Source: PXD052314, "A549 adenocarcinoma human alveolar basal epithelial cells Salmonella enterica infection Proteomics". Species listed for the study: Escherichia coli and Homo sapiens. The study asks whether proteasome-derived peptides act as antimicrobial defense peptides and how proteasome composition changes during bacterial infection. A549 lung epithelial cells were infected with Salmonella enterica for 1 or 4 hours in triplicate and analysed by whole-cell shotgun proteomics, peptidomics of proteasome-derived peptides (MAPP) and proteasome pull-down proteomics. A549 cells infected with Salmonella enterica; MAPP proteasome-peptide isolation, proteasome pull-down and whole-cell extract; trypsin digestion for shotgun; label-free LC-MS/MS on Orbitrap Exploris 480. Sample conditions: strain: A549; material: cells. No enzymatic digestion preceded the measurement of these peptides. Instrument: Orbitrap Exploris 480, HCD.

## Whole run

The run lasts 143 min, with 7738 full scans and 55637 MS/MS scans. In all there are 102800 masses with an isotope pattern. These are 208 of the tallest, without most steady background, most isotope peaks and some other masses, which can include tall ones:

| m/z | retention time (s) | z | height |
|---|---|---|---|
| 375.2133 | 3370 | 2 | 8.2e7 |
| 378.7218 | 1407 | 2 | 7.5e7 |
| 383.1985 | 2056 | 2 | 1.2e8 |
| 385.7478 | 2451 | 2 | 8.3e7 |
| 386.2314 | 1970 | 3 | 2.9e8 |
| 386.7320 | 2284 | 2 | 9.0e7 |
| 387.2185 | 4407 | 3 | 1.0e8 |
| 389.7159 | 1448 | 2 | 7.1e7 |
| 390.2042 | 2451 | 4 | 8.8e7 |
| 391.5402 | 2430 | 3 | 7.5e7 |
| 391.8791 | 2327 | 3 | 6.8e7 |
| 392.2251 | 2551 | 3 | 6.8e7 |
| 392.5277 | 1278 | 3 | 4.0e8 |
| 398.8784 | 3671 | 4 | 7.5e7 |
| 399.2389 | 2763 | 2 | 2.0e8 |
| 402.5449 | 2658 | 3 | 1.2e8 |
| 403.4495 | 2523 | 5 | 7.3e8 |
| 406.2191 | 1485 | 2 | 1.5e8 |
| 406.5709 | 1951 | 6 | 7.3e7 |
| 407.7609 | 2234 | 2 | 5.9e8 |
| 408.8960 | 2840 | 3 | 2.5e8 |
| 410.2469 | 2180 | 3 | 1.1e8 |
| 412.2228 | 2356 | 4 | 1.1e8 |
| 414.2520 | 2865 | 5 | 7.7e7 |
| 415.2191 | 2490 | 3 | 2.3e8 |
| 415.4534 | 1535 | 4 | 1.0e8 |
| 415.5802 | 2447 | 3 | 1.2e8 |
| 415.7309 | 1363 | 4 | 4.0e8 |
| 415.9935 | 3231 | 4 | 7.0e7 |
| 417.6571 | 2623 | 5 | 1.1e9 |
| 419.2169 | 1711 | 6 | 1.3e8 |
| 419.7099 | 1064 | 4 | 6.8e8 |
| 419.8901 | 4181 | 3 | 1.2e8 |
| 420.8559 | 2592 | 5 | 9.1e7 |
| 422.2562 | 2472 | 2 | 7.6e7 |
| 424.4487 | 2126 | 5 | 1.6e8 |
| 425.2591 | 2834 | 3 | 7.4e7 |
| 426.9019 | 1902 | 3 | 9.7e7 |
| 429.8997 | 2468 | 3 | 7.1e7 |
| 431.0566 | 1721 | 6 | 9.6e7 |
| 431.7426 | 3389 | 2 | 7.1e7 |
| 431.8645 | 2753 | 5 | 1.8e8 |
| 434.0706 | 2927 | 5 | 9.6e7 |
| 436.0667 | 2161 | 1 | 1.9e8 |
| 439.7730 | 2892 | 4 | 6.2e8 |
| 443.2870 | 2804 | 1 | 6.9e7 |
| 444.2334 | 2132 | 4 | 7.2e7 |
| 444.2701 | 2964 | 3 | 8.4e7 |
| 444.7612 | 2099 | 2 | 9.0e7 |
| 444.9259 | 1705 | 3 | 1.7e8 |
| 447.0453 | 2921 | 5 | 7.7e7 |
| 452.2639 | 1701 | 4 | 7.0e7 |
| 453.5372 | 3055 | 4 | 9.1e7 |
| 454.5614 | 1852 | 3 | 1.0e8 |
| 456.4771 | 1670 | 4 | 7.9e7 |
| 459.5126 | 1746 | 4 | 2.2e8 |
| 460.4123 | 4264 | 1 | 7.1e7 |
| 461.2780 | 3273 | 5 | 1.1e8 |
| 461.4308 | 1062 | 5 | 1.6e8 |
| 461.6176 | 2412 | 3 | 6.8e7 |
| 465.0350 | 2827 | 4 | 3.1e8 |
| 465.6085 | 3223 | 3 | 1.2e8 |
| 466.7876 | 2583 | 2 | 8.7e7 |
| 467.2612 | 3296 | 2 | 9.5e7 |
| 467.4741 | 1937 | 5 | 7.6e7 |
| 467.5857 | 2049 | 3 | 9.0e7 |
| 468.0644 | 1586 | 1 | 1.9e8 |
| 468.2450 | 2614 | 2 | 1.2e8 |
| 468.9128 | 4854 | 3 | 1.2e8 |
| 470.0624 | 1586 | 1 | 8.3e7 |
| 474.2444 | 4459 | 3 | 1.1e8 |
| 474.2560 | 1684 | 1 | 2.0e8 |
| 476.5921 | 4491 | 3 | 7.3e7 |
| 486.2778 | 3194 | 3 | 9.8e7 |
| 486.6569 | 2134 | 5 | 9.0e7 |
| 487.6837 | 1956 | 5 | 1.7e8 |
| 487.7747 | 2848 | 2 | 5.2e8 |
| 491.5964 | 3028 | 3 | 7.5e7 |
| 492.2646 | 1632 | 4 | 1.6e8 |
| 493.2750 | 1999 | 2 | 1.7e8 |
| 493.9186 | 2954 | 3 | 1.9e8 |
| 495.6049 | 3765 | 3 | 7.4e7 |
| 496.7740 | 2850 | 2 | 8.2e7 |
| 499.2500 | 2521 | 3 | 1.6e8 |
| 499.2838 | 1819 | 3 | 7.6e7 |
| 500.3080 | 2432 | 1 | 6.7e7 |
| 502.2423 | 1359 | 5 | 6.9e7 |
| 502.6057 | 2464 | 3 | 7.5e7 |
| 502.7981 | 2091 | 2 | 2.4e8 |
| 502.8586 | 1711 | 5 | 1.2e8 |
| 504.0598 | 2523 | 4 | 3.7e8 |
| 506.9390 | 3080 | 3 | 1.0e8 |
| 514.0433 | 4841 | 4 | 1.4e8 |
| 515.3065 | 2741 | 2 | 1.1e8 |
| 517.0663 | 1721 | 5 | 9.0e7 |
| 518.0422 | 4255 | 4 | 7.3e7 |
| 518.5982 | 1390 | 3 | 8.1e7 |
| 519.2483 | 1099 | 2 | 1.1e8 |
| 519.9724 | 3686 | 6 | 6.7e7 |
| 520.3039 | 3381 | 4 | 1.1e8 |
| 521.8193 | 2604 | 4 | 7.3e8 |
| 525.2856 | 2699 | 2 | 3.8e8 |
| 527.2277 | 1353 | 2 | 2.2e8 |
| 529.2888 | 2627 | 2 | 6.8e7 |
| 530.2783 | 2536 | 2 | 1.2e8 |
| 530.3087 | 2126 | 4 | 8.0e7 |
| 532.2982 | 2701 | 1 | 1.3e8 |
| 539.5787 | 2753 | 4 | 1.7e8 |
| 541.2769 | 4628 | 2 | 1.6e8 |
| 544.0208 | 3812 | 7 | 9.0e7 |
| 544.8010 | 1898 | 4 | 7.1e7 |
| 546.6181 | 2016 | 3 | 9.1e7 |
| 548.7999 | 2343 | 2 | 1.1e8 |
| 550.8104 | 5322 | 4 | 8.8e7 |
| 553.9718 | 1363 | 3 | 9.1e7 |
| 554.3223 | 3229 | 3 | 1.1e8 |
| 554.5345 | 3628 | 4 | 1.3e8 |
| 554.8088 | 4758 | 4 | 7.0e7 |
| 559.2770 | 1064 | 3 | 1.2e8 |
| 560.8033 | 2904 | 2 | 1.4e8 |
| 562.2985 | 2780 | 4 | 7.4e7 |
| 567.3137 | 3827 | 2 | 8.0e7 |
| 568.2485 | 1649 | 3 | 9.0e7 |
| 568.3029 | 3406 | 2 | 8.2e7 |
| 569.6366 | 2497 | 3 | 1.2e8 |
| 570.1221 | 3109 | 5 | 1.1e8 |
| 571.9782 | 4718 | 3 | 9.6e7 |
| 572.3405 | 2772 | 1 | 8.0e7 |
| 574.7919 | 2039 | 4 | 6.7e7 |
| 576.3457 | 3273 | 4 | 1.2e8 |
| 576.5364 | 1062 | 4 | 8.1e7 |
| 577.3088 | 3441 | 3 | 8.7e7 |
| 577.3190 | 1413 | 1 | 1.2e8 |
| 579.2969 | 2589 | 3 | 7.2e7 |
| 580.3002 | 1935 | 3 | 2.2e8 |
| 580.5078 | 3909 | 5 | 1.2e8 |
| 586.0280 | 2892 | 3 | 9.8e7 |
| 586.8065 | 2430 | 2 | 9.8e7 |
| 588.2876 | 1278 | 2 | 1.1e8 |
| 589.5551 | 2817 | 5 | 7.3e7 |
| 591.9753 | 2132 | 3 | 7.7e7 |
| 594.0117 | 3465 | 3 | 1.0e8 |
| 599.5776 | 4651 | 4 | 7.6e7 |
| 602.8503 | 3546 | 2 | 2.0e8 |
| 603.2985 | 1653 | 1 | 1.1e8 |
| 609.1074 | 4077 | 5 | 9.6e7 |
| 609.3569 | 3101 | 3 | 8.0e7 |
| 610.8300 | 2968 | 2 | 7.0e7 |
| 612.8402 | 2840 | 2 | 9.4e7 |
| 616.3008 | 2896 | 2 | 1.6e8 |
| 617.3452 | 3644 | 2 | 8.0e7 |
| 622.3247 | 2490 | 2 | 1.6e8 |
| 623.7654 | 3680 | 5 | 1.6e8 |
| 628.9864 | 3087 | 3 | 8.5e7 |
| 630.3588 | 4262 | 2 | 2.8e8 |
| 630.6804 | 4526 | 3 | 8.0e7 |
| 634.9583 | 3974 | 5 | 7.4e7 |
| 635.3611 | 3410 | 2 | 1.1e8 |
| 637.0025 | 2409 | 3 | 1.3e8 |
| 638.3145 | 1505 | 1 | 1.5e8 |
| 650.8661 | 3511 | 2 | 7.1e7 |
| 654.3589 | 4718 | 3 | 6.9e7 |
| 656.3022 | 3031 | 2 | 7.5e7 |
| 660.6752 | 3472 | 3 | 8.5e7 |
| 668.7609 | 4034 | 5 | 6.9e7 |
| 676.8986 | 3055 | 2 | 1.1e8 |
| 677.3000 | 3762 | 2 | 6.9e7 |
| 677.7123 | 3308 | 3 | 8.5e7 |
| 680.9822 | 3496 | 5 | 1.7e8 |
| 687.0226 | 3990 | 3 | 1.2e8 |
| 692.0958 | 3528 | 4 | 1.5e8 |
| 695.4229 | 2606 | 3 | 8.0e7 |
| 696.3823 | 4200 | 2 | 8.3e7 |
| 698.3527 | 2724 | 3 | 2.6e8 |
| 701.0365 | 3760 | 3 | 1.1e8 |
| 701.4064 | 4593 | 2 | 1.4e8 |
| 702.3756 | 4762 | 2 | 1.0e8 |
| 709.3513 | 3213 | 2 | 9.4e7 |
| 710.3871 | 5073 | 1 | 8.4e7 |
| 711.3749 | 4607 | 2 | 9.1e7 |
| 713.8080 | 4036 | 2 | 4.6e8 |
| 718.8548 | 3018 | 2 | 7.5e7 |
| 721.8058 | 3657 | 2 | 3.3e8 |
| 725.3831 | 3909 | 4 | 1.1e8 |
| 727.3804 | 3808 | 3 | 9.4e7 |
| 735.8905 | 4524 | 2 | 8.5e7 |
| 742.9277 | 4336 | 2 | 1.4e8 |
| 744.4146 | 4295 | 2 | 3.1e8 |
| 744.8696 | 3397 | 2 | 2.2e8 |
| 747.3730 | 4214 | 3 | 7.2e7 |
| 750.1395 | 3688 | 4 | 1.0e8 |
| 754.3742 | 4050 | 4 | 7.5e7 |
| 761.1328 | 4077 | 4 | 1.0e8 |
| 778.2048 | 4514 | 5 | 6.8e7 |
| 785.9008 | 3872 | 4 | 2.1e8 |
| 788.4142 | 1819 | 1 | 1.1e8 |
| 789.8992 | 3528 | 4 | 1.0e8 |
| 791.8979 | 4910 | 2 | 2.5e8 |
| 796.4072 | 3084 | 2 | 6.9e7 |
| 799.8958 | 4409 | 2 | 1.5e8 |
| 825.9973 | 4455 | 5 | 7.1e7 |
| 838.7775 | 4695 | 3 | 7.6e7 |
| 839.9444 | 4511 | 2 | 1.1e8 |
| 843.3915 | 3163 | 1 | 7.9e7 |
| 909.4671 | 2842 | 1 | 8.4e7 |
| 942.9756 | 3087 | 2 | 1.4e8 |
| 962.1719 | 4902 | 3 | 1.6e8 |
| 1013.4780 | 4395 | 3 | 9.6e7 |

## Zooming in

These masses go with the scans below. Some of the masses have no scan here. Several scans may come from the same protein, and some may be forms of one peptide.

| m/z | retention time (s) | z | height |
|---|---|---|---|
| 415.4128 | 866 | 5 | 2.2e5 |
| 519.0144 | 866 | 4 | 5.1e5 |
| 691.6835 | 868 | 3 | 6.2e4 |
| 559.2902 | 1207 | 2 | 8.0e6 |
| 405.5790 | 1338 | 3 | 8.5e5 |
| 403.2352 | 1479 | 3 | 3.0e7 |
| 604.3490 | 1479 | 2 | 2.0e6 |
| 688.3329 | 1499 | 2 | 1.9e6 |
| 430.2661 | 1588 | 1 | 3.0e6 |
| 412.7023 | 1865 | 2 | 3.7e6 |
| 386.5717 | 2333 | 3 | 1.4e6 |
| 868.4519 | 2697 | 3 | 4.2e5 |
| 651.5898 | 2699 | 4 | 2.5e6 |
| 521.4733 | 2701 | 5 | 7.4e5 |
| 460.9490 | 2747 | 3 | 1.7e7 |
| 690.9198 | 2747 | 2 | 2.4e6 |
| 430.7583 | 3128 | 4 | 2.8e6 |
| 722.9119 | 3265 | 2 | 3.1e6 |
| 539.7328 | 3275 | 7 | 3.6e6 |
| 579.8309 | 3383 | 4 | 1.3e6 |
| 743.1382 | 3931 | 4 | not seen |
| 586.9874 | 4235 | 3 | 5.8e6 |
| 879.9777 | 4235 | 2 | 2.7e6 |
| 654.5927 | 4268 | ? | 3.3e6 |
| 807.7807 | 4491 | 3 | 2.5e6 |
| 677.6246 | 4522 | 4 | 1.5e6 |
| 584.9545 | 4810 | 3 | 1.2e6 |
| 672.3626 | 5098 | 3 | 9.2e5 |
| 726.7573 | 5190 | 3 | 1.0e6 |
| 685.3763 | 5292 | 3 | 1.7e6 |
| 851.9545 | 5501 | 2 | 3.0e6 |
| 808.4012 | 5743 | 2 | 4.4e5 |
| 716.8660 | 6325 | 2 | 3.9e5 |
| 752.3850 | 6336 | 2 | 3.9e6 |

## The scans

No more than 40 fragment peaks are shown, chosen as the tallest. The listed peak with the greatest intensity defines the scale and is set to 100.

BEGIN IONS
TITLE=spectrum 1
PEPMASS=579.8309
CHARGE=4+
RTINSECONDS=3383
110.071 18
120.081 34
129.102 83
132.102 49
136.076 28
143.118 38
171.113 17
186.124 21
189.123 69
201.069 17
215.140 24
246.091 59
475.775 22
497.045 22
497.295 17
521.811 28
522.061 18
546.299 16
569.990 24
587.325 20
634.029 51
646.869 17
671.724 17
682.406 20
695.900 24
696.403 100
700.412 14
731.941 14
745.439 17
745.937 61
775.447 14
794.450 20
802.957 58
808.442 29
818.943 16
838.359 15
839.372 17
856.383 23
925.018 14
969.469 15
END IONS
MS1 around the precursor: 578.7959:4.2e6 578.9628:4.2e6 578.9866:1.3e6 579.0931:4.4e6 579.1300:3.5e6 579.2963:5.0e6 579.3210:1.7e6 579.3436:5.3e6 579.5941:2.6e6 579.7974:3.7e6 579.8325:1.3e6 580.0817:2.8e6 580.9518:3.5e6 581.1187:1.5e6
Putative peptide: PKEIGELTQLKELHIQGNRL
Estimated probability: 90%
Protein: Ras suppressor protein 1 (RSU1, Q15404)
What each peak is:
- 110.071: imm(H)
- 132.102: y1+
- 475.775: y8++
- 587.325: y5+
- 700.412: y6+
- 775.447: y13++
- 925.018: y16++

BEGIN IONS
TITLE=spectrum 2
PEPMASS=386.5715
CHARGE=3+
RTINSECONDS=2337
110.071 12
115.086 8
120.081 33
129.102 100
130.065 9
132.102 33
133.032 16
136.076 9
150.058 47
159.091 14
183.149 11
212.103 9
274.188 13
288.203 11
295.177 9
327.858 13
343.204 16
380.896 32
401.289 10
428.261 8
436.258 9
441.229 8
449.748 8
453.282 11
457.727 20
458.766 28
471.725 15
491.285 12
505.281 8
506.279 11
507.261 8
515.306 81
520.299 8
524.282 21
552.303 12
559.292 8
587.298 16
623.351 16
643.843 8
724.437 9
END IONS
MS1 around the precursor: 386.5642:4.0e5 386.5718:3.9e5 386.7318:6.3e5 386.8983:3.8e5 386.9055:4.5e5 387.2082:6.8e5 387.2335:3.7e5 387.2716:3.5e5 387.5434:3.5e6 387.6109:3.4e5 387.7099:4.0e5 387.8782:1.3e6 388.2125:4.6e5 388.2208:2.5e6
Putative peptide: KTRLEEIRL
Estimated probability: 95%
Protein: Deoxyribose-phosphate aldolase (DERA, Q9Y315)
What each peak is:
- 132.102: y1+
- 288.203: y2+
- 380.896: p-NH3+++
- 401.289: y3+
- 515.306: y8++

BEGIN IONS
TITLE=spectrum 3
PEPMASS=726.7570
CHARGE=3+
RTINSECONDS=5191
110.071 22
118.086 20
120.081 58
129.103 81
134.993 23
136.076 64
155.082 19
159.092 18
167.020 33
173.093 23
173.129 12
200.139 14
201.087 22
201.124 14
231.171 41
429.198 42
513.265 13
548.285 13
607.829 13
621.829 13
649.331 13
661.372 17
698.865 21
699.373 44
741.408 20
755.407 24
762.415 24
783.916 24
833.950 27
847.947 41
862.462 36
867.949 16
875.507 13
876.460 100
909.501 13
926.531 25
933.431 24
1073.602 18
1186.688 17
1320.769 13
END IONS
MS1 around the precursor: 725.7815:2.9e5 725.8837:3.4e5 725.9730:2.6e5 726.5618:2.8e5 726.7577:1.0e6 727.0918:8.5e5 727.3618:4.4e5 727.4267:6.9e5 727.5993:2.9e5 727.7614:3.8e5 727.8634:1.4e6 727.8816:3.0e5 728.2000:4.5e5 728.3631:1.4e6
Putative peptide: AENSLLAKVFITKQGYALLV
Estimated probability: 90%
Protein: Non-homologous end-joining factor 1 (NHEJ1, Q9H9Q4)
What each peak is:
- 118.086: y1+
- 120.081: imm(F)
- 136.076: imm(Y)
- 173.093: a2+
- 201.087: b2+
- 231.171: y2+
- 699.373: b7+
- 909.501: b9-NH3+
- 926.531: b9+
- 1073.602: b10+
- 1186.688: b11+

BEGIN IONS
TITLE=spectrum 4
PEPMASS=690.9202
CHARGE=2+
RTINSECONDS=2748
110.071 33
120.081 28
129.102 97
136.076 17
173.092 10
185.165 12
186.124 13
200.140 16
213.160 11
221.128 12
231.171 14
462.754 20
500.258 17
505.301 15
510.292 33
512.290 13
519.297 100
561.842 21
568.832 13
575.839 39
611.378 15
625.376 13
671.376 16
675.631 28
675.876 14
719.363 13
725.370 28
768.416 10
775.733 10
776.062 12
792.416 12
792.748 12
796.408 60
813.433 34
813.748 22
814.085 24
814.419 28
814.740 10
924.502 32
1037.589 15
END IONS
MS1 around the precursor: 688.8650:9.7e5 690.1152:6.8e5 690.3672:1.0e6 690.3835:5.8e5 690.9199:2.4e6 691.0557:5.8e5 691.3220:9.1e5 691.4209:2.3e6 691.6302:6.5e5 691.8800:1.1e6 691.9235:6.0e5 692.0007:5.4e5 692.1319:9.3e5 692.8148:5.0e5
Putative peptide: NTRQPQAKIIVL
Estimated probability: 99%
Protein: Platelet-activating factor acetylhydrolase IB subunit alpha2 (PAFAH1B2, P68402)
What each peak is:
- 213.160: y2-H2O+
- 231.171: y2+
- 462.754: b8++
- 500.258: b4+
- 510.292: b9-H2O++
- 519.297: b9++
- 575.839: b10++
- 625.376: b11++
- 725.370: b6+
- 768.416: a7+
- 796.408: b7+
- 924.502: b8+
- 1037.589: b9+

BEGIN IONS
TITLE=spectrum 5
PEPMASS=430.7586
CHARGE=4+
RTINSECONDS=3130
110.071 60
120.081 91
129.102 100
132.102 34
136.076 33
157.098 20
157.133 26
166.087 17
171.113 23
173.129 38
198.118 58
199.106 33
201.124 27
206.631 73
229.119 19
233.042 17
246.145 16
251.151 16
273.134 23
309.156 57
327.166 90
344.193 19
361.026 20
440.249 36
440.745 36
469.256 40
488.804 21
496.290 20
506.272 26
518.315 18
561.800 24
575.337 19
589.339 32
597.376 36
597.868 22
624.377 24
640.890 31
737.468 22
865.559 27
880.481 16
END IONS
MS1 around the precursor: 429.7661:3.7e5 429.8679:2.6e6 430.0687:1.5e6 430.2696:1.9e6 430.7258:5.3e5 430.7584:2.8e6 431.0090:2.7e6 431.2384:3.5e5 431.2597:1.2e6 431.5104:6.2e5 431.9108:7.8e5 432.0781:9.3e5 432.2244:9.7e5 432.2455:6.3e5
Putative peptide: PTQISSLQKLKHLNL
Estimated probability: 99%
Protein: Ras suppressor protein 1 (RSU1, Q15404)
What each peak is:
- 110.071: imm(H)
- 132.102: y1+
- 171.113: a2+
- 173.129: IS-CO internal
- 199.106: b2+
- 201.124: IS internal
- 229.119: y2-NH3+
- 246.145: y2+
- 251.151: HL internal
- 309.156: b3-H2O+
- 327.166: b3+
- 440.249: b4+
- 488.804: y8-NH3++
- 496.290: y4+
- 597.376: y10++
- 624.377: y5+
- 640.890: y11++
- 737.468: y6+
- 865.559: y7+

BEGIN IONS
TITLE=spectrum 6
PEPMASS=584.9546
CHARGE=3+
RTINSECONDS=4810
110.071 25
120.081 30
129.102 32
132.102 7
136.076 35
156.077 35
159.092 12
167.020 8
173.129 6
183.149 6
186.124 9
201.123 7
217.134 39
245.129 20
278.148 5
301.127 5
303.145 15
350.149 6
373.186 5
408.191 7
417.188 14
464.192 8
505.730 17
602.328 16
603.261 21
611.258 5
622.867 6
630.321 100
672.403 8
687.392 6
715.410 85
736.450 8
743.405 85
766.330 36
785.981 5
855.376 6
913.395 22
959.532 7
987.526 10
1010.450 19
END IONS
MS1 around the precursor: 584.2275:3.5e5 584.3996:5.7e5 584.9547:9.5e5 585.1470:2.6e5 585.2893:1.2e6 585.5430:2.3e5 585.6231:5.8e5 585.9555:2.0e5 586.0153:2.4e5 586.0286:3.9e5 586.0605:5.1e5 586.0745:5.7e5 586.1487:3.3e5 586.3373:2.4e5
Putative peptide: RSELSGLPFYWNFH
Estimated probability: 99%
Protein: Non-homologous end-joining factor 1 (NHEJ1, Q9H9Q4)
What each peak is:
- 110.071: imm(H)
- 120.081: imm(F)
- 136.076: imm(Y)
- 156.077: y1+
- 159.092: imm(W)
- 173.129: LS-CO internal
- 201.123: LS internal
- 217.134: PF-CO internal
- 245.129: PF internal
- 278.148: b5-H2O++
- 301.127: WN internal
- 303.145: y2+
- 350.149: YW internal
- 373.186: b3+
- 408.191: PFY internal
- 417.188: y3+
- 464.192: YWN internal
- 505.730: y7++
- 602.328: a6+
- 611.258: FYWN internal
- 630.321: b6+
- 715.410: a7+
- 743.405: b7+
- 766.330: y5+
- 913.395: y6+
- 959.532: a9+
- 987.526: b9+
- 1010.450: y7+

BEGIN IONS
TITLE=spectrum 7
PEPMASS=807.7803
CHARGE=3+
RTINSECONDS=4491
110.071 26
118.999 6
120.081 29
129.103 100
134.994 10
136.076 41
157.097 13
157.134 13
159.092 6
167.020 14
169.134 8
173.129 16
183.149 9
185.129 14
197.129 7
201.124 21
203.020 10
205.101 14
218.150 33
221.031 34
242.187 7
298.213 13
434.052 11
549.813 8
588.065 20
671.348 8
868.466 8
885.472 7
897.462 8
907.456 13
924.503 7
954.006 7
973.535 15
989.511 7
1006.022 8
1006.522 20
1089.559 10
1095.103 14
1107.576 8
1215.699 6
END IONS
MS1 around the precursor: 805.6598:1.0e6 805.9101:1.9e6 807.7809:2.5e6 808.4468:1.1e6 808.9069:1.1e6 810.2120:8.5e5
Putative peptide: ALILHDDEVTVTEDKINALIKA
Estimated probability: 90%
Protein: Large ribosomal subunit protein P1 (RPLP1, P05386)
What each peak is:
- 110.071: imm(H)
- 157.134: a2+
- 185.129: b2+
- 201.124: y2-NH3+
- 218.150: y2+
- 298.213: b3+
- 907.456: b8+
- 989.511: b18++
- 1006.022: y18++
- 1006.522: b9+
- 1089.559: b10-H2O+
- 1107.576: b10+
- 1215.699: y11+

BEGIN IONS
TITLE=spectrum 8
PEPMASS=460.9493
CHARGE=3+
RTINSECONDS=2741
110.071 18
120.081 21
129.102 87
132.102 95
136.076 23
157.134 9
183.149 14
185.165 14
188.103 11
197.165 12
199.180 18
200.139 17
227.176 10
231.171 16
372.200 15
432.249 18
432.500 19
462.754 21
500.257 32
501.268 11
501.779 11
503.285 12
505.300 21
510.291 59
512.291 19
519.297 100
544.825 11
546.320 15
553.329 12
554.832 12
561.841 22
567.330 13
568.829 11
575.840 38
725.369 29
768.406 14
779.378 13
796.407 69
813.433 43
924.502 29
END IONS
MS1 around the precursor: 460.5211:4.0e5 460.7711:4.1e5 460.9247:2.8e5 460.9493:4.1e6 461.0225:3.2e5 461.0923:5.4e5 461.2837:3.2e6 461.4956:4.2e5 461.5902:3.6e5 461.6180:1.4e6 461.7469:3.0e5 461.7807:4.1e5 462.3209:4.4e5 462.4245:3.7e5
Same neutral mass as scan 4, in a different charge state and at about the same time. Shared peaks include that scan's b4+, b6+, b7+, b8+, b8++, b9++, b10++ and y2+.
Putative peptide: NTRQPQAKIIVL
Estimated probability: 99%
Protein: Platelet-activating factor acetylhydrolase IB subunit alpha2 (PAFAH1B2, P68402)
What each peak is:
- 132.102: y1+
- 188.103: a2+
- 199.180: II-CO internal
- 200.139: AK internal
- 227.176: II internal
- 231.171: y2+
- 372.200: b3+
- 462.754: b8++
- 500.257: b4+
- 510.291: b9-H2O++
- 519.297: b9++
- 567.330: b10-NH3++
- 575.840: b10++
- 725.369: b6+
- 768.406: a7+
- 779.378: b7-NH3+
- 796.407: b7+
- 924.502: b8+

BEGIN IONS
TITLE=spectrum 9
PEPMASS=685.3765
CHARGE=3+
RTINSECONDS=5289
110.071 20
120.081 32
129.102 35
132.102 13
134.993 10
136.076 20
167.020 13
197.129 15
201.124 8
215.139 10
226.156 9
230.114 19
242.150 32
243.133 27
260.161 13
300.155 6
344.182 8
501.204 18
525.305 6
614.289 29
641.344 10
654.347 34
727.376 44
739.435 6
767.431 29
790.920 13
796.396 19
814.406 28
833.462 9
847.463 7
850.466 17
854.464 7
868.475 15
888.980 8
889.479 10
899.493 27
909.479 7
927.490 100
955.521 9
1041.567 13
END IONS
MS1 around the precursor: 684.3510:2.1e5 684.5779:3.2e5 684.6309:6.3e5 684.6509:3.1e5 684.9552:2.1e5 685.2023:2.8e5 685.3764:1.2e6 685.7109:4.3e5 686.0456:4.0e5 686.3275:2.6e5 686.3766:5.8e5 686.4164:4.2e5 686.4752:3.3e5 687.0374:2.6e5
Putative peptide: RDNDLISLPKEIGELTQL
Estimated probability: 99%
Protein: Ras suppressor protein 1 (RSU1, Q15404)
What each peak is:
- 132.102: y1+
- 197.129: LT-H2O internal
- 201.124: IS internal
- 215.139: LT internal
- 226.156: PK internal
- 230.114: TQ internal
- 242.150: y2-H2O+
- 243.133: y2-NH3+
- 260.161: y2+
- 300.155: EIG internal
- 344.182: y3-NH3+
- 501.204: b4+
- 525.305: PKEIG internal
- 614.289: b5+
- 641.344: b11++
- 654.347: PKEIGE internal
- 727.376: b6+
- 790.920: b14++
- 796.396: b7-H2O+
- 814.406: b7+
- 847.463: b15++
- 888.980: b16-H2O++
- 889.479: b16-NH3++
- 899.493: a8+
- 909.479: b8-H2O+
- 927.490: b8+

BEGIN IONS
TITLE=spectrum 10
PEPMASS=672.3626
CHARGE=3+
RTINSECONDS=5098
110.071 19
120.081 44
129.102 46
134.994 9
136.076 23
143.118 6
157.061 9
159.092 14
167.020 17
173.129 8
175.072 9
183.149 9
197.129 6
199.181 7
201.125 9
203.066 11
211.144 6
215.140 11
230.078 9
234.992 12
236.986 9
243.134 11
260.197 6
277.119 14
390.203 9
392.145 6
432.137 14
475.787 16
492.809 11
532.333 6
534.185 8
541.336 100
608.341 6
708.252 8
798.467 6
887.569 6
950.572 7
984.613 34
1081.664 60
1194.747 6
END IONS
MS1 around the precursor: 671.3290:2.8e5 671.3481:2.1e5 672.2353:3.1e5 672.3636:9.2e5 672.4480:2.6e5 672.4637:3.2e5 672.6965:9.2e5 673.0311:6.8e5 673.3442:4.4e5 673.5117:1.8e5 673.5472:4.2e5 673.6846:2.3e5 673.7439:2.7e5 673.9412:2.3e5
Putative peptide: SDNDFEILPPDIGKLTKL
Estimated probability: 90%
Protein: Ras suppressor protein 1 (RSU1, Q15404)
What each peak is:
- 120.081: imm(F)
- 175.072: a2+
- 183.149: LP-CO internal
- 197.129: LT-H2O internal
- 203.066: b2+
- 211.144: LP internal
- 215.140: LT internal
- 230.078: DN internal
- 243.134: EI internal
- 260.197: y2+
- 277.119: FE internal
- 390.203: FEI internal
- 392.145: DFE internal
- 432.137: b4+
- 492.809: y9++
- 532.333: y10-H2O++
- 541.336: y10++
- 608.341: PPDIGK internal
- 708.252: b6+
- 984.613: y9+
- 1081.664: y10+
- 1194.747: y11+

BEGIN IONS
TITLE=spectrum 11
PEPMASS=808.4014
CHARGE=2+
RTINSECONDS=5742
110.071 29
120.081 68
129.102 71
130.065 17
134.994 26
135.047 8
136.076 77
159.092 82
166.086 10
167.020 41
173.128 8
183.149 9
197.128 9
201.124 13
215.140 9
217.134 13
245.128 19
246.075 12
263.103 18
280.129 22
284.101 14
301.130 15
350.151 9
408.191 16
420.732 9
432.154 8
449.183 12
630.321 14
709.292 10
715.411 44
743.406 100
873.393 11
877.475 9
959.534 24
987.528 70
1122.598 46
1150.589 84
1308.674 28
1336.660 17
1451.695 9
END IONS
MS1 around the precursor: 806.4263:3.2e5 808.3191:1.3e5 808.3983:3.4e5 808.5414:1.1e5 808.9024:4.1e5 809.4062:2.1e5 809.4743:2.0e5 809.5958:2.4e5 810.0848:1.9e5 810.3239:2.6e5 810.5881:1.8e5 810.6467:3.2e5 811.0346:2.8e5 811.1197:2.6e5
Against scan 6, this peptide measures about 137.05 Da lighter. Shared peaks include that scan's b6+, b7+ and b9+. Shifted by that mass: scan 6's y2+ to 166.086 (y1+ here), y3+ to 280.129 (y2+ here), y7+ to 873.393 (y6+ here).
Putative peptide: RSELSGLPFYWNF
Estimated probability: 99%
Protein: Non-homologous end-joining factor 1 (NHEJ1, Q9H9Q4)
What each peak is:
- 120.081: imm(F)
- 136.076: imm(Y)
- 159.092: imm(W)
- 166.086: y1+
- 173.128: LS-CO internal
- 201.124: LS internal
- 217.134: PF-CO internal
- 245.128: PF internal
- 263.103: y2-NH3+
- 280.129: y2+
- 301.130: WN internal
- 350.151: YW internal
- 408.191: PFY internal
- 420.732: b8++
- 449.183: y3-NH3+
- 630.321: b6+
- 715.411: a7+
- 743.406: b7+
- 873.393: y6+
- 959.534: a9+
- 987.528: b9+
- 1122.598: a10+
- 1150.589: b10+
- 1308.674: a11+
- 1336.660: b11+

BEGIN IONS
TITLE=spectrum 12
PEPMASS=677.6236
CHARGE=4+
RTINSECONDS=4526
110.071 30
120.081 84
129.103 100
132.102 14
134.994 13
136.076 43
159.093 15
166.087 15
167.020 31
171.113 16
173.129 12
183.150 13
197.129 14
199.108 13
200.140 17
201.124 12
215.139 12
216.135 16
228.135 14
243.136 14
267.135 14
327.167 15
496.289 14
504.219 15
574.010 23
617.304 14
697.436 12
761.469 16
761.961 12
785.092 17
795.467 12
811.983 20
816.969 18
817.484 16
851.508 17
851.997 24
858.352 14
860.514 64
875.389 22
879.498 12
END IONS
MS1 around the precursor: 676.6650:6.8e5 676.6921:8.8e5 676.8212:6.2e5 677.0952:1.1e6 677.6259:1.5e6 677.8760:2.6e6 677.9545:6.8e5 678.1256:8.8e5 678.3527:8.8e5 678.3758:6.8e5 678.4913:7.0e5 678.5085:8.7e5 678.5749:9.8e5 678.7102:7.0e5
Putative peptide: FNNQIEELPTQISSLQKLKHLNL
Estimated probability: 90%
Protein: Ras suppressor protein 1 (RSU1, Q15404)
What each peak is:
- 110.071: imm(H)
- 120.081: imm(F)
- 132.102: y1+
- 171.113: PT-CO internal
- 173.129: IS-CO internal
- 199.108: PT internal
- 201.124: IS internal
- 215.139: IE-CO internal
- 228.135: y2-H2O+
- 243.136: IE internal
- 327.167: PTQ internal
- 496.289: y4+
- 504.219: b4+
- 574.010: y15+++
- 617.304: b5+
- 697.436: y12++
- 761.469: y13++
- 811.983: y14++
- 851.508: y15-H2O++
- 851.997: y15-NH3++
- 858.352: b7-NH3+
- 860.514: y15++
- 875.389: b7+

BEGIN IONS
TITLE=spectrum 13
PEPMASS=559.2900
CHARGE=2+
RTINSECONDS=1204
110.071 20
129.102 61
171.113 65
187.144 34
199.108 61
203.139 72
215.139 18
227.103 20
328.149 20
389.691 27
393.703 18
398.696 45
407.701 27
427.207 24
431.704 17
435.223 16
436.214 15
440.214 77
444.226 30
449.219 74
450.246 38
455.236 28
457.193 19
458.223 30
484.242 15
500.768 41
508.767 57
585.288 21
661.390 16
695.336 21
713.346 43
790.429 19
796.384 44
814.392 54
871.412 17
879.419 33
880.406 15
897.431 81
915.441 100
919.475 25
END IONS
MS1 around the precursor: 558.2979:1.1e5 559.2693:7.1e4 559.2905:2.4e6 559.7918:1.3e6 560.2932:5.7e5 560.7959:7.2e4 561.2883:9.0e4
Putative peptide: TPEEKQTTIA
Estimated probability: 99%
Protein: Platelet-activating factor acetylhydrolase IB subunit alpha2 (PAFAH1B2, P68402)
What each peak is:
- 171.113: a2+
- 187.144: TI-CO internal
- 199.108: b2+
- 203.139: y2+
- 215.139: TI internal
- 227.103: PE internal
- 328.149: b3+
- 398.696: b7-H2O++
- 407.701: b7++
- 449.219: b8-H2O++
- 457.193: b4+
- 458.223: b8++
- 484.242: PEEK internal
- 508.767: y9++
- 585.288: b5+
- 661.390: y6+
- 695.336: b6-H2O+
- 713.346: b6+
- 790.429: y7+
- 796.384: b7-H2O+
- 814.392: b7+
- 897.431: b8-H2O+
- 915.441: b8+
- 919.475: y8+

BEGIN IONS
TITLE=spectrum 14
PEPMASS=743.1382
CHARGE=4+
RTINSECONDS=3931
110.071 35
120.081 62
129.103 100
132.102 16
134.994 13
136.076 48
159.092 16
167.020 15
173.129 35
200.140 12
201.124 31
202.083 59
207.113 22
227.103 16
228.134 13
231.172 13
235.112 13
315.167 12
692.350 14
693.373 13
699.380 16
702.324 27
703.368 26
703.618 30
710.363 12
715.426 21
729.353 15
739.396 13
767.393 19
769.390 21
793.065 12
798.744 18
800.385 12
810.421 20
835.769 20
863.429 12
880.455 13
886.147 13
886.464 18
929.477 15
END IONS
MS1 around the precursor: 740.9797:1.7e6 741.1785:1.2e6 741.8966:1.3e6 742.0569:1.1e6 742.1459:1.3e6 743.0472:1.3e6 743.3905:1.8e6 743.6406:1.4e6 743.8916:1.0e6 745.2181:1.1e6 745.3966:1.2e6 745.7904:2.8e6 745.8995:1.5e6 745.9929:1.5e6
Putative peptide: unidentified

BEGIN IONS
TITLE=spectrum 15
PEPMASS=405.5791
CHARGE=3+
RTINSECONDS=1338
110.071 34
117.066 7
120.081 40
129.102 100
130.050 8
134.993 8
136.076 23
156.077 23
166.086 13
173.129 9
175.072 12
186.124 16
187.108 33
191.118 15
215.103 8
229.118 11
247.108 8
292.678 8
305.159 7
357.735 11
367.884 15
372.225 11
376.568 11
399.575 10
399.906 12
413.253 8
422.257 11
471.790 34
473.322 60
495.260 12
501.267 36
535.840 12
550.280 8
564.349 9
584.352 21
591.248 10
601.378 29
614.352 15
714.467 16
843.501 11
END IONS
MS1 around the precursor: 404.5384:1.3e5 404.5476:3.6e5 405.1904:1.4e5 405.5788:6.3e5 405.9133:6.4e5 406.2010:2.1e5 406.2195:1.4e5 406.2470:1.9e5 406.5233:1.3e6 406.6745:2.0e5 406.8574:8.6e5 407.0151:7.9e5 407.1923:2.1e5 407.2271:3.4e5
Putative peptide: SGKVELQGKRL
Estimated probability: 99%
Protein: Insulin-like growth factor 2 mRNA-binding protein 1 (IGF2BP1, Q9NZI8)
What each peak is:
- 117.066: a2+
- 186.124: GK internal
- 229.118: VE internal
- 292.678: y5-NH3++
- 357.735: y6++
- 372.225: b4+
- 376.568: y10+++
- 399.575: p-H2O+++
- 399.906: p-NH3+++
- 413.253: y7-H2O++
- 422.257: y7++
- 471.790: y8++
- 473.322: y4+
- 501.267: b5+
- 535.840: y9++
- 564.349: y10++
- 584.352: y5-NH3+
- 601.378: y5+
- 614.352: b6+
- 714.467: y6+
- 843.501: y7+

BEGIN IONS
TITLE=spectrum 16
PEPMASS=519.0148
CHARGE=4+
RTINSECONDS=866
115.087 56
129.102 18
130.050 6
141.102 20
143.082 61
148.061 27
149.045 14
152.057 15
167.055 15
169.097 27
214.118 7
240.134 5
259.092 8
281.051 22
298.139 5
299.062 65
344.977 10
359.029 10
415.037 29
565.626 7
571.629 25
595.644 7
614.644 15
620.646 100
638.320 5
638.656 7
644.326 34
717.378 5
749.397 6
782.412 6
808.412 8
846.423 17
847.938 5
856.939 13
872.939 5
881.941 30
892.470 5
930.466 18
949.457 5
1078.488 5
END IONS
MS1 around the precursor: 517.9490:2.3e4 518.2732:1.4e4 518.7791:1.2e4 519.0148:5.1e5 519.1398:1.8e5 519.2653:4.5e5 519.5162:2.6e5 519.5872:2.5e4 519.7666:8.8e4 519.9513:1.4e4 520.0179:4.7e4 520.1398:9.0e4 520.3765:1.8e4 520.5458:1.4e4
Putative peptide: AAAPAEEKKVEAKKEESEE
Estimated probability: 90%
Protein: Large ribosomal subunit protein P1 (RPLP1, P05386)
What each peak is:
- 115.087: a2+
- 130.050: y1-H2O+
- 141.102: AP-CO internal
- 143.082: b2+
- 148.061: y1+
- 169.097: AP internal
- 214.118: b3+
- 240.134: AAP internal
- 259.092: y2-H2O+
- 298.139: PAE internal
- 620.646: y16+++
- 644.326: y17+++
- 717.378: y12++
- 846.423: y14++
- 872.939: y15-H2O++
- 881.941: y15++
- 930.466: y16++
- 1078.488: y9+

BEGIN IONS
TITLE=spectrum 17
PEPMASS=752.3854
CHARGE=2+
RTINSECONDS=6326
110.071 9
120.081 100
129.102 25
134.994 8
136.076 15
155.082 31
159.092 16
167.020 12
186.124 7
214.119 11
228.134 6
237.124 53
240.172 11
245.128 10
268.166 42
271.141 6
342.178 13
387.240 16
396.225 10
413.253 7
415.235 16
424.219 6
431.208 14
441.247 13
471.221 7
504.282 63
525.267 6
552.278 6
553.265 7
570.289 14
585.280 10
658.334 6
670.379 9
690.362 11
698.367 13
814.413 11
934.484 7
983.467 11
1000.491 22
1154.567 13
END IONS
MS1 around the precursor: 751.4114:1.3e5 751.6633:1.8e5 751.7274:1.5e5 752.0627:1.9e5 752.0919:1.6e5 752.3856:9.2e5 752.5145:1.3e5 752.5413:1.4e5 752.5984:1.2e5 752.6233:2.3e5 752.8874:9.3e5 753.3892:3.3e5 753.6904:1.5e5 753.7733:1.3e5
Putative peptide: AGVNVEPFWPGLFA
Estimated probability: 99%
Protein: Large ribosomal subunit protein P1 (RPLP1, P05386)
What each peak is:
- 120.081: imm(F)
- 155.082: PG internal
- 159.092: imm(W)
- 186.124: VN-CO internal
- 214.119: VN internal
- 228.134: b3+
- 237.124: y2+
- 245.128: PF internal
- 268.166: PGL internal
- 271.141: GVN internal
- 342.178: b4+
- 413.253: a5+
- 415.235: PGLF internal
- 424.219: b5-NH3+
- 431.208: PFW internal
- 441.247: b5+
- 504.282: y5+
- 552.278: b6-H2O+
- 553.265: b6-NH3+
- 570.289: b6+
- 585.280: PFWPG internal
- 690.362: y6+
- 698.367: PFWPGL internal
- 814.413: b8+
- 934.484: y8+
- 983.467: b9-NH3+
- 1000.491: b9+
- 1154.567: b11+

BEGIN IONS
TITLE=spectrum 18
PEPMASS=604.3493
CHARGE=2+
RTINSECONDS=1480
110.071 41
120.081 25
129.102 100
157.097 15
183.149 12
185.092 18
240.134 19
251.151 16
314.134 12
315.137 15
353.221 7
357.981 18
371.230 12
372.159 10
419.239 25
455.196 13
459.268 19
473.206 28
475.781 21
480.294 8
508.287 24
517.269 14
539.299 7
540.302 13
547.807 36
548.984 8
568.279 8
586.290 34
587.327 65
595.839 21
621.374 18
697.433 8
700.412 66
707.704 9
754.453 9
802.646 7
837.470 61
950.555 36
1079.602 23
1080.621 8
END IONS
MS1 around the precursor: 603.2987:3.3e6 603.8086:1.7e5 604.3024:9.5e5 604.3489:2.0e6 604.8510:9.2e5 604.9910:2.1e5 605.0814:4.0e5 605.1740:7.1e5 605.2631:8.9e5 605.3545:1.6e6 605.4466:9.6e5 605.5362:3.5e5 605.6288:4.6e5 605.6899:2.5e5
Against scan 1, this peptide measures about 1108.61 Da lighter. Recurring here: that scan's y5+, y6+ and y8++.
Putative peptide: KELHIQGNRL
Estimated probability: 99%
Protein: Ras suppressor protein 1 (RSU1, Q15404)
What each peak is:
- 110.071: imm(H)
- 240.134: b2-H2O+
- 251.151: LH internal
- 353.221: b3-H2O+
- 371.230: b3+
- 419.239: y7++
- 459.268: y4+
- 475.781: y8++
- 480.294: a4+
- 508.287: b4+
- 540.302: y9++
- 587.327: y5+
- 595.839: p-NH3++
- 621.374: b5+
- 700.412: y6+
- 837.470: y7+
- 950.555: y8+
- 1079.602: y9+

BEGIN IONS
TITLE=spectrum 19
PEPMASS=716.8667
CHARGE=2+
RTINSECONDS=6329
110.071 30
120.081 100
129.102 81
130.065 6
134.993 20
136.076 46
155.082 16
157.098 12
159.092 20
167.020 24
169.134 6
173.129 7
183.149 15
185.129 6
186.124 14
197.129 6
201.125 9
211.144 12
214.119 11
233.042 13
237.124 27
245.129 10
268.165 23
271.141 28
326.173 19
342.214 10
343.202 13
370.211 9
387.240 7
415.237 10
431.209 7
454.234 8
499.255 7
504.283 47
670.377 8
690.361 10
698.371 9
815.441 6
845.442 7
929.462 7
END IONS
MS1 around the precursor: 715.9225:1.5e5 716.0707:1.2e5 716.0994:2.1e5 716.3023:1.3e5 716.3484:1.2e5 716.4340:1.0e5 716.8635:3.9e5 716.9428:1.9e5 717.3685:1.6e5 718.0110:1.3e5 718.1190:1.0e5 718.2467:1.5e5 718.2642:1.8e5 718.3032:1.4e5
Against scan 17, this peptide measures about 71.04 Da lighter. The peaks in common include scan 17's y2+, y5+ and y6+. Moved by the same mass: scan 17's b3+ to 157.098 (b2+ here), b4+ to 271.141 (b3+ here), b5+ to 370.211 (b4+ here), b6+ to 499.255 (b5+ here), b9+ to 929.462 (b8+ here).
Putative peptide: GVNVEPFWPGLFA
Estimated probability: 99%
Protein: Large ribosomal subunit protein P1 (RPLP1, P05386)
What each peak is:
- 120.081: imm(F)
- 129.102: a2+
- 155.082: PG internal
- 157.098: b2+
- 159.092: imm(W)
- 186.124: VN-CO internal
- 214.119: VN internal
- 237.124: y2+
- 245.129: PF internal
- 268.165: PGL internal
- 271.141: b3+
- 326.173: VEP internal
- 342.214: a4+
- 370.211: b4+
- 415.237: PGLF internal
- 431.209: PFW internal
- 499.255: b5+
- 504.283: y5+
- 690.361: y6+
- 698.371: PFWPGL internal
- 929.462: b8+

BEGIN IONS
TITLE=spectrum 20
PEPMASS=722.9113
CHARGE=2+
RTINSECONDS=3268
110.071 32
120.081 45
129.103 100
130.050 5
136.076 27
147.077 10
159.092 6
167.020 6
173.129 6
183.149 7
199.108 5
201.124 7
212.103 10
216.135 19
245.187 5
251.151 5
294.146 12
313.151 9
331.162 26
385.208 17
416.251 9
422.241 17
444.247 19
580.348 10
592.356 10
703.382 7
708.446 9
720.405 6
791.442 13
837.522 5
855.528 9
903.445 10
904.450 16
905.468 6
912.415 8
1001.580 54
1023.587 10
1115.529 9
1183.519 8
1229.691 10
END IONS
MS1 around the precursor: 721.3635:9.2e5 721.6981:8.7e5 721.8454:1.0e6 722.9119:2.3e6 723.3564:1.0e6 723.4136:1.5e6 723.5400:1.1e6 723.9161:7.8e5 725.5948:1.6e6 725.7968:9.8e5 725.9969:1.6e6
Putative peptide: SKDLPLAQGIKFQ
Estimated probability: 99%
Protein: Alpha-aminoadipic semialdehyde dehydrogenase (ALDH7A1, P49419)
What each peak is:
- 120.081: imm(F)
- 130.050: y1-NH3+
- 147.077: y1+
- 199.108: b2-NH3+
- 216.135: b2+
- 294.146: y2+
- 313.151: b3-H2O+
- 331.162: b3+
- 416.251: a4+
- 422.241: y3+
- 444.247: b4+
- 580.348: PLAQGI internal
- 703.382: y6-NH3+
- 720.405: y6+
- 791.442: y7+
- 1001.580: y9+
- 1023.587: b10+
- 1229.691: y11+

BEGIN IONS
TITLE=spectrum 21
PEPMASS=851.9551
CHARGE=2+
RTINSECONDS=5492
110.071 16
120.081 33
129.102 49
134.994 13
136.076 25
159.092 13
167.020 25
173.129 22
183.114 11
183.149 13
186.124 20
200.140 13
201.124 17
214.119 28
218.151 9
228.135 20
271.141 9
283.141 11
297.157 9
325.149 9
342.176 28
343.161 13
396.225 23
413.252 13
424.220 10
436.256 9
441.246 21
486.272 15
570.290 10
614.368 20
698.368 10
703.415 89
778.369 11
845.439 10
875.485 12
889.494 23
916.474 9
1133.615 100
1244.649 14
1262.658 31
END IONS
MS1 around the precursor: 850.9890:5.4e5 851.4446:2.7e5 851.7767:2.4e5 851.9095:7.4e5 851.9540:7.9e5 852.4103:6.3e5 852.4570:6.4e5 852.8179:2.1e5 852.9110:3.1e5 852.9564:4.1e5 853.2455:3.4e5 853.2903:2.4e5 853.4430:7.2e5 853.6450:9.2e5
Relative to scan 17, the neutral mass is about 199.14 Da heavier. Shared peaks include that scan's b3+, b4+, b5+ and b6+. Shifted by that mass: that scan's y2+ to 436.256 (y4+ here), y5+ to 703.415 (y7+ here), y6+ to 889.494 (y8+ here), y8+ to 1133.615 (y10+ here).
Putative peptide: AGVNVEPFWPGLFAKA
Estimated probability: 99%
Protein: Large ribosomal subunit protein P1 (RPLP1, P05386)
What each peak is:
- 120.081: imm(F)
- 159.092: imm(W)
- 186.124: VN-CO internal
- 200.140: a3+
- 201.124: y2-NH3+
- 214.119: VN internal
- 218.151: y2+
- 228.135: b3+
- 271.141: GVN internal
- 325.149: b4-NH3+
- 342.176: b4+
- 343.161: NVE internal
- 413.252: a5+
- 424.220: b5-NH3+
- 436.256: y4+
- 441.246: b5+
- 486.272: PGLFA internal
- 570.290: b6+
- 614.368: PGLFAK internal
- 698.368: PFWPGL internal
- 703.415: y7+
- 889.494: y8+
- 1133.615: y10+
- 1244.649: y11-H2O+
- 1262.658: y11+

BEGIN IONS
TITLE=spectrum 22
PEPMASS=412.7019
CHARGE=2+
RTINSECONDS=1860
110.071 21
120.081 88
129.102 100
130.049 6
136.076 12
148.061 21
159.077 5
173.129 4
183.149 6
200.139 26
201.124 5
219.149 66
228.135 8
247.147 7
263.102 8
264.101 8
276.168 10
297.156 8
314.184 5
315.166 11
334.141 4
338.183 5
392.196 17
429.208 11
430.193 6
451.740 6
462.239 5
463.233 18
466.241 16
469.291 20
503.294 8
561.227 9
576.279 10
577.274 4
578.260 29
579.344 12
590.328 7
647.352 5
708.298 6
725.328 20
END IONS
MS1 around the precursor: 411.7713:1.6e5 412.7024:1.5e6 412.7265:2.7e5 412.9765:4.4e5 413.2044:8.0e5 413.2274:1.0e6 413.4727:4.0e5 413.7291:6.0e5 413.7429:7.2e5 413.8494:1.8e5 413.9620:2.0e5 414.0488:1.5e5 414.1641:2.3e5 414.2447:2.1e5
Putative peptide: none found

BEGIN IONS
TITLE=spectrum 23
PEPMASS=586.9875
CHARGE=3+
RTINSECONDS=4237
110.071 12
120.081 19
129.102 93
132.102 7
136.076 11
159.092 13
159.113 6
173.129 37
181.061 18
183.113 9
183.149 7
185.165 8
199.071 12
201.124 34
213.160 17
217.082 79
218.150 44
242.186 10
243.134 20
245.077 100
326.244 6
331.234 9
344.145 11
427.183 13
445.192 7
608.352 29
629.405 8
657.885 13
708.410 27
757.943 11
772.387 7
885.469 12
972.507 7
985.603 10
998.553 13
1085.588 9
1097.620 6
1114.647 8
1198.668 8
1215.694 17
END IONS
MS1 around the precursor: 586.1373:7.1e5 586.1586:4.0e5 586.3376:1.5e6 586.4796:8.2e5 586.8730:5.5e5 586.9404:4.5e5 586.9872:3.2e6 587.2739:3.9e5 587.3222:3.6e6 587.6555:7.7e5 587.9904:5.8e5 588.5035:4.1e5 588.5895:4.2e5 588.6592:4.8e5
Relative to scan 7, the neutral mass is about 662.38 Da lighter. Recurring here: that scan's y2+ and y11+. Moved by the same mass: scan 7's b8+ to 245.077 (b2+ here), b9+ to 344.145 (b3+ here), b10+ to 445.192 (b4+ here).
Putative peptide: DEVTVTEDKINALIKA
Estimated probability: 99%
Protein: Large ribosomal subunit protein P1 (RPLP1, P05386)
What each peak is:
- 201.124: y2-NH3+
- 217.082: a2+
- 218.150: y2+
- 242.186: KI internal
- 245.077: b2+
- 331.234: y3+
- 344.145: b3+
- 427.183: b4-H2O+
- 445.192: b4+
- 608.352: y11++
- 657.885: y12++
- 708.410: y13++
- 757.943: y14++
- 985.603: y9+
- 1097.620: y10-NH3+
- 1114.647: y10+
- 1198.668: y11-NH3+
- 1215.694: y11+

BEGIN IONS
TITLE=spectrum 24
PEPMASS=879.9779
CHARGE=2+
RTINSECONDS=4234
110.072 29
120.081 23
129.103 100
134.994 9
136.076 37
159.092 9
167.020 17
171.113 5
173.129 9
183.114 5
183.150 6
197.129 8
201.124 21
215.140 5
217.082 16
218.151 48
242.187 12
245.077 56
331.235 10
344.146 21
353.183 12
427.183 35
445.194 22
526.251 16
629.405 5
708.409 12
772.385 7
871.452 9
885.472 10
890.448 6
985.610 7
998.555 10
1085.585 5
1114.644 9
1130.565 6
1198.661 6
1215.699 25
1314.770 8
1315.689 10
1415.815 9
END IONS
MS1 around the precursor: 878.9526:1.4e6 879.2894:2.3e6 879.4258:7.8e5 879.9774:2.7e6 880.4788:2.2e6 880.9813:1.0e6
The same neutral mass as scan 23, at another charge and at about the same time. The peaks in common include scan 23's b3+, b4+, y2+, y3+, y9+, y10+, y11+ and y13++.
Putative peptide: DEVTVTEDKINALIKA
Estimated probability: 99%
Protein: Large ribosomal subunit protein P1 (RPLP1, P05386)
What each peak is:
- 201.124: y2-NH3+
- 217.082: a2+
- 218.151: y2+
- 242.187: KI internal
- 245.077: b2+
- 331.235: y3+
- 344.146: b3+
- 427.183: b4-H2O+
- 445.194: b4+
- 526.251: b5-H2O+
- 629.405: y6+
- 708.409: y13++
- 985.610: y9+
- 1114.644: y10+
- 1130.565: b10+
- 1198.661: y11-NH3+
- 1215.699: y11+
- 1314.770: y12+
- 1415.815: y13+

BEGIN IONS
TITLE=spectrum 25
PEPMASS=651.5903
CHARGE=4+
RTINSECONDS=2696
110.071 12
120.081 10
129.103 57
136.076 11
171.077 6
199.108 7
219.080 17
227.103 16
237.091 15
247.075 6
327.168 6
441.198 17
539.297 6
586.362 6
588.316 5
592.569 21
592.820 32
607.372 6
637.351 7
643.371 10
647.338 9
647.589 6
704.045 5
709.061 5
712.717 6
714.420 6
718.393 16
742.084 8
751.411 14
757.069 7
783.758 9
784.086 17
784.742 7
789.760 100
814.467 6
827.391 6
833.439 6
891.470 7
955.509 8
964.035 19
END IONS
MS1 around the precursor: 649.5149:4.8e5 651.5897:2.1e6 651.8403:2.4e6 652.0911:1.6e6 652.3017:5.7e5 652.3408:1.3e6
Putative peptide: (ac)-SKSLKKLVEESREKNQPEVDMS
Estimated probability: 90%
Protein: Ras suppressor protein 1 (RSU1, Q15404)
What each peak is:
- 199.108: PE-CO internal
- 219.080: y2-H2O+
- 227.103: PE internal
- 237.091: y2+
- 247.075: DM internal
- 327.168: b3-H2O+
- 441.198: PEVD internal
- 586.362: b5+
- 647.338: p-NH3++++
- 647.589: p-NH3++++ M+1
- 714.420: b12++
- 718.393: b18+++
- 751.411: b19+++
- 789.760: b20+++
- 833.439: b21+++
- 964.035: b16++

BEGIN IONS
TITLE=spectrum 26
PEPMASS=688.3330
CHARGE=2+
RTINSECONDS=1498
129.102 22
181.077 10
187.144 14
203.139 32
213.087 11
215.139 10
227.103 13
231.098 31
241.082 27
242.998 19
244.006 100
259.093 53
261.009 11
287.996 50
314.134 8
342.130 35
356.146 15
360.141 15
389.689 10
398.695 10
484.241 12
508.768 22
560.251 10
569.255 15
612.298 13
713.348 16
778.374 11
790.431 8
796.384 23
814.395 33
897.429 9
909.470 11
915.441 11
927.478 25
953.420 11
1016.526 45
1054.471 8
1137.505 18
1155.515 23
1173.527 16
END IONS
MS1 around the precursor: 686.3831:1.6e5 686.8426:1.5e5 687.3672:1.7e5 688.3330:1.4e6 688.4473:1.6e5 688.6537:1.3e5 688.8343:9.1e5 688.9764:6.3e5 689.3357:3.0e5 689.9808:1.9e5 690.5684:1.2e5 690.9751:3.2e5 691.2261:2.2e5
Compared with scan 13, the neutral mass is about 258.09 Da heavier. Shared peaks include scan 13's y2+, y7+ and y9++. Moved by the same mass: that scan's b8+ to 1173.527 (b10+ here).
Putative peptide: EETPEEKQTTIA
Estimated probability: 90%
Protein: Platelet-activating factor acetylhydrolase IB subunit alpha2 (PAFAH1B2, P68402)
What each peak is:
- 203.139: y2+
- 231.098: a2+
- 241.082: b2-H2O+
- 259.093: b2+
- 342.130: b3-H2O+
- 356.146: PEE internal
- 360.141: b3+
- 484.241: PEEK internal
- 508.768: y9++
- 612.298: PEEKQ internal
- 713.348: PEEKQT internal
- 790.431: y7+
- 953.420: b8-H2O+
- 1016.526: y9+
- 1054.471: b9-H2O+
- 1155.515: b10-H2O+
- 1173.527: b10+

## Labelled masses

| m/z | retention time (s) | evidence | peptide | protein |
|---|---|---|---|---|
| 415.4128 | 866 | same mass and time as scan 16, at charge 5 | AAAPAEEKKVEAKKEESEE | RPLP1 |
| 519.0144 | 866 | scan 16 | AAAPAEEKKVEAKKEESEE | RPLP1 |
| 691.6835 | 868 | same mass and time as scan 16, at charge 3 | AAAPAEEKKVEAKKEESEE | RPLP1 |
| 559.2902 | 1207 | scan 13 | TPEEKQTTIA | PAFAH1B2 |
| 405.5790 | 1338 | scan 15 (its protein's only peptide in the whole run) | SGKVELQGKRL | IGF2BP1 (rests on one peptide) |
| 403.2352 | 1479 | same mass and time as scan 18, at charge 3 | KELHIQGNRL | RSU1 |
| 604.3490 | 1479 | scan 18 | KELHIQGNRL | RSU1 |
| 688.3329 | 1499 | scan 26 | EETPEEKQTTIA | PAFAH1B2 |
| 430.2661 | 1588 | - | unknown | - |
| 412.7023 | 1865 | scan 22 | unknown | - |
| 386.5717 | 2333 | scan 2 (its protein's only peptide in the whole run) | KTRLEEIRL | DERA (rests on one peptide) |
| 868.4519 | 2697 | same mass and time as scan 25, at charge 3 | (ac)-SKSLKKLVEESREKNQPEVDMS | RSU1 |
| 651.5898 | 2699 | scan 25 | (ac)-SKSLKKLVEESREKNQPEVDMS | RSU1 |
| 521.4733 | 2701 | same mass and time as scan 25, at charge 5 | (ac)-SKSLKKLVEESREKNQPEVDMS | RSU1 |
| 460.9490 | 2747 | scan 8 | NTRQPQAKIIVL | PAFAH1B2 |
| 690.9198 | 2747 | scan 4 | NTRQPQAKIIVL | PAFAH1B2 |
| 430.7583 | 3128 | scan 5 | PTQISSLQKLKHLNL | RSU1 |
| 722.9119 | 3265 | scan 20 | SKDLPLAQGIKFQ | ALDH7A1 |
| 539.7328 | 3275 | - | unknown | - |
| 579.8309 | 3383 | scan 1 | PKEIGELTQLKELHIQGNRL | RSU1 |
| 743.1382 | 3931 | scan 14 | unknown | - |
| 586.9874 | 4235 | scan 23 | DEVTVTEDKINALIKA | RPLP1 |
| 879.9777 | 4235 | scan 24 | DEVTVTEDKINALIKA | RPLP1 |
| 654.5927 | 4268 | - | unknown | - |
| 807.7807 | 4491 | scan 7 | ALILHDDEVTVTEDKINALIKA | RPLP1 |
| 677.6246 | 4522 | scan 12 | FNNQIEELPTQISSLQKLKHLNL | RSU1 |
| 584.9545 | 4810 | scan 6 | RSELSGLPFYWNFH | NHEJ1 |
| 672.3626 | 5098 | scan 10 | SDNDFEILPPDIGKLTKL | RSU1 |
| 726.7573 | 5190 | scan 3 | AENSLLAKVFITKQGYALLV | NHEJ1 |
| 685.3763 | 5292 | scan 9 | RDNDLISLPKEIGELTQL | RSU1 |
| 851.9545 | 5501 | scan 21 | AGVNVEPFWPGLFAKA | RPLP1 |
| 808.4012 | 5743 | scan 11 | RSELSGLPFYWNF | NHEJ1 |
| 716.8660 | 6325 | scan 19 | GVNVEPFWPGLFA | RPLP1 |
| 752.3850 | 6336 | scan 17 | AGVNVEPFWPGLFA | RPLP1 |

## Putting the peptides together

- Scans 1, 5, 9, 10, 12, 18 and 25: 7 peptides of Ras suppressor protein 1 (RSU1, Q15404). These scans cover residues 2-23, 71-93, 142-159 and 165-192 of its 277 residues.
- Scans 3, 6 and 11: 3 peptides of Non-homologous end-joining factor 1 (NHEJ1, Q9H9Q4). These scans cover residues 19-38 and 109-122 of its 299 residues.
- Scans 4, 8, 13 and 26: 3 peptides of Platelet-activating factor acetylhydrolase IB subunit alpha2 (PAFAH1B2, P68402). These scans cover residues 126-137 and 218-229 of its 229 residues.
- Scans 7, 16, 17, 19, 21, 23 and 24: 6 peptides of Large ribosomal subunit protein P1 (RPLP1, P05386). These scans cover residues 13-50 and 85-103 of its 114 residues.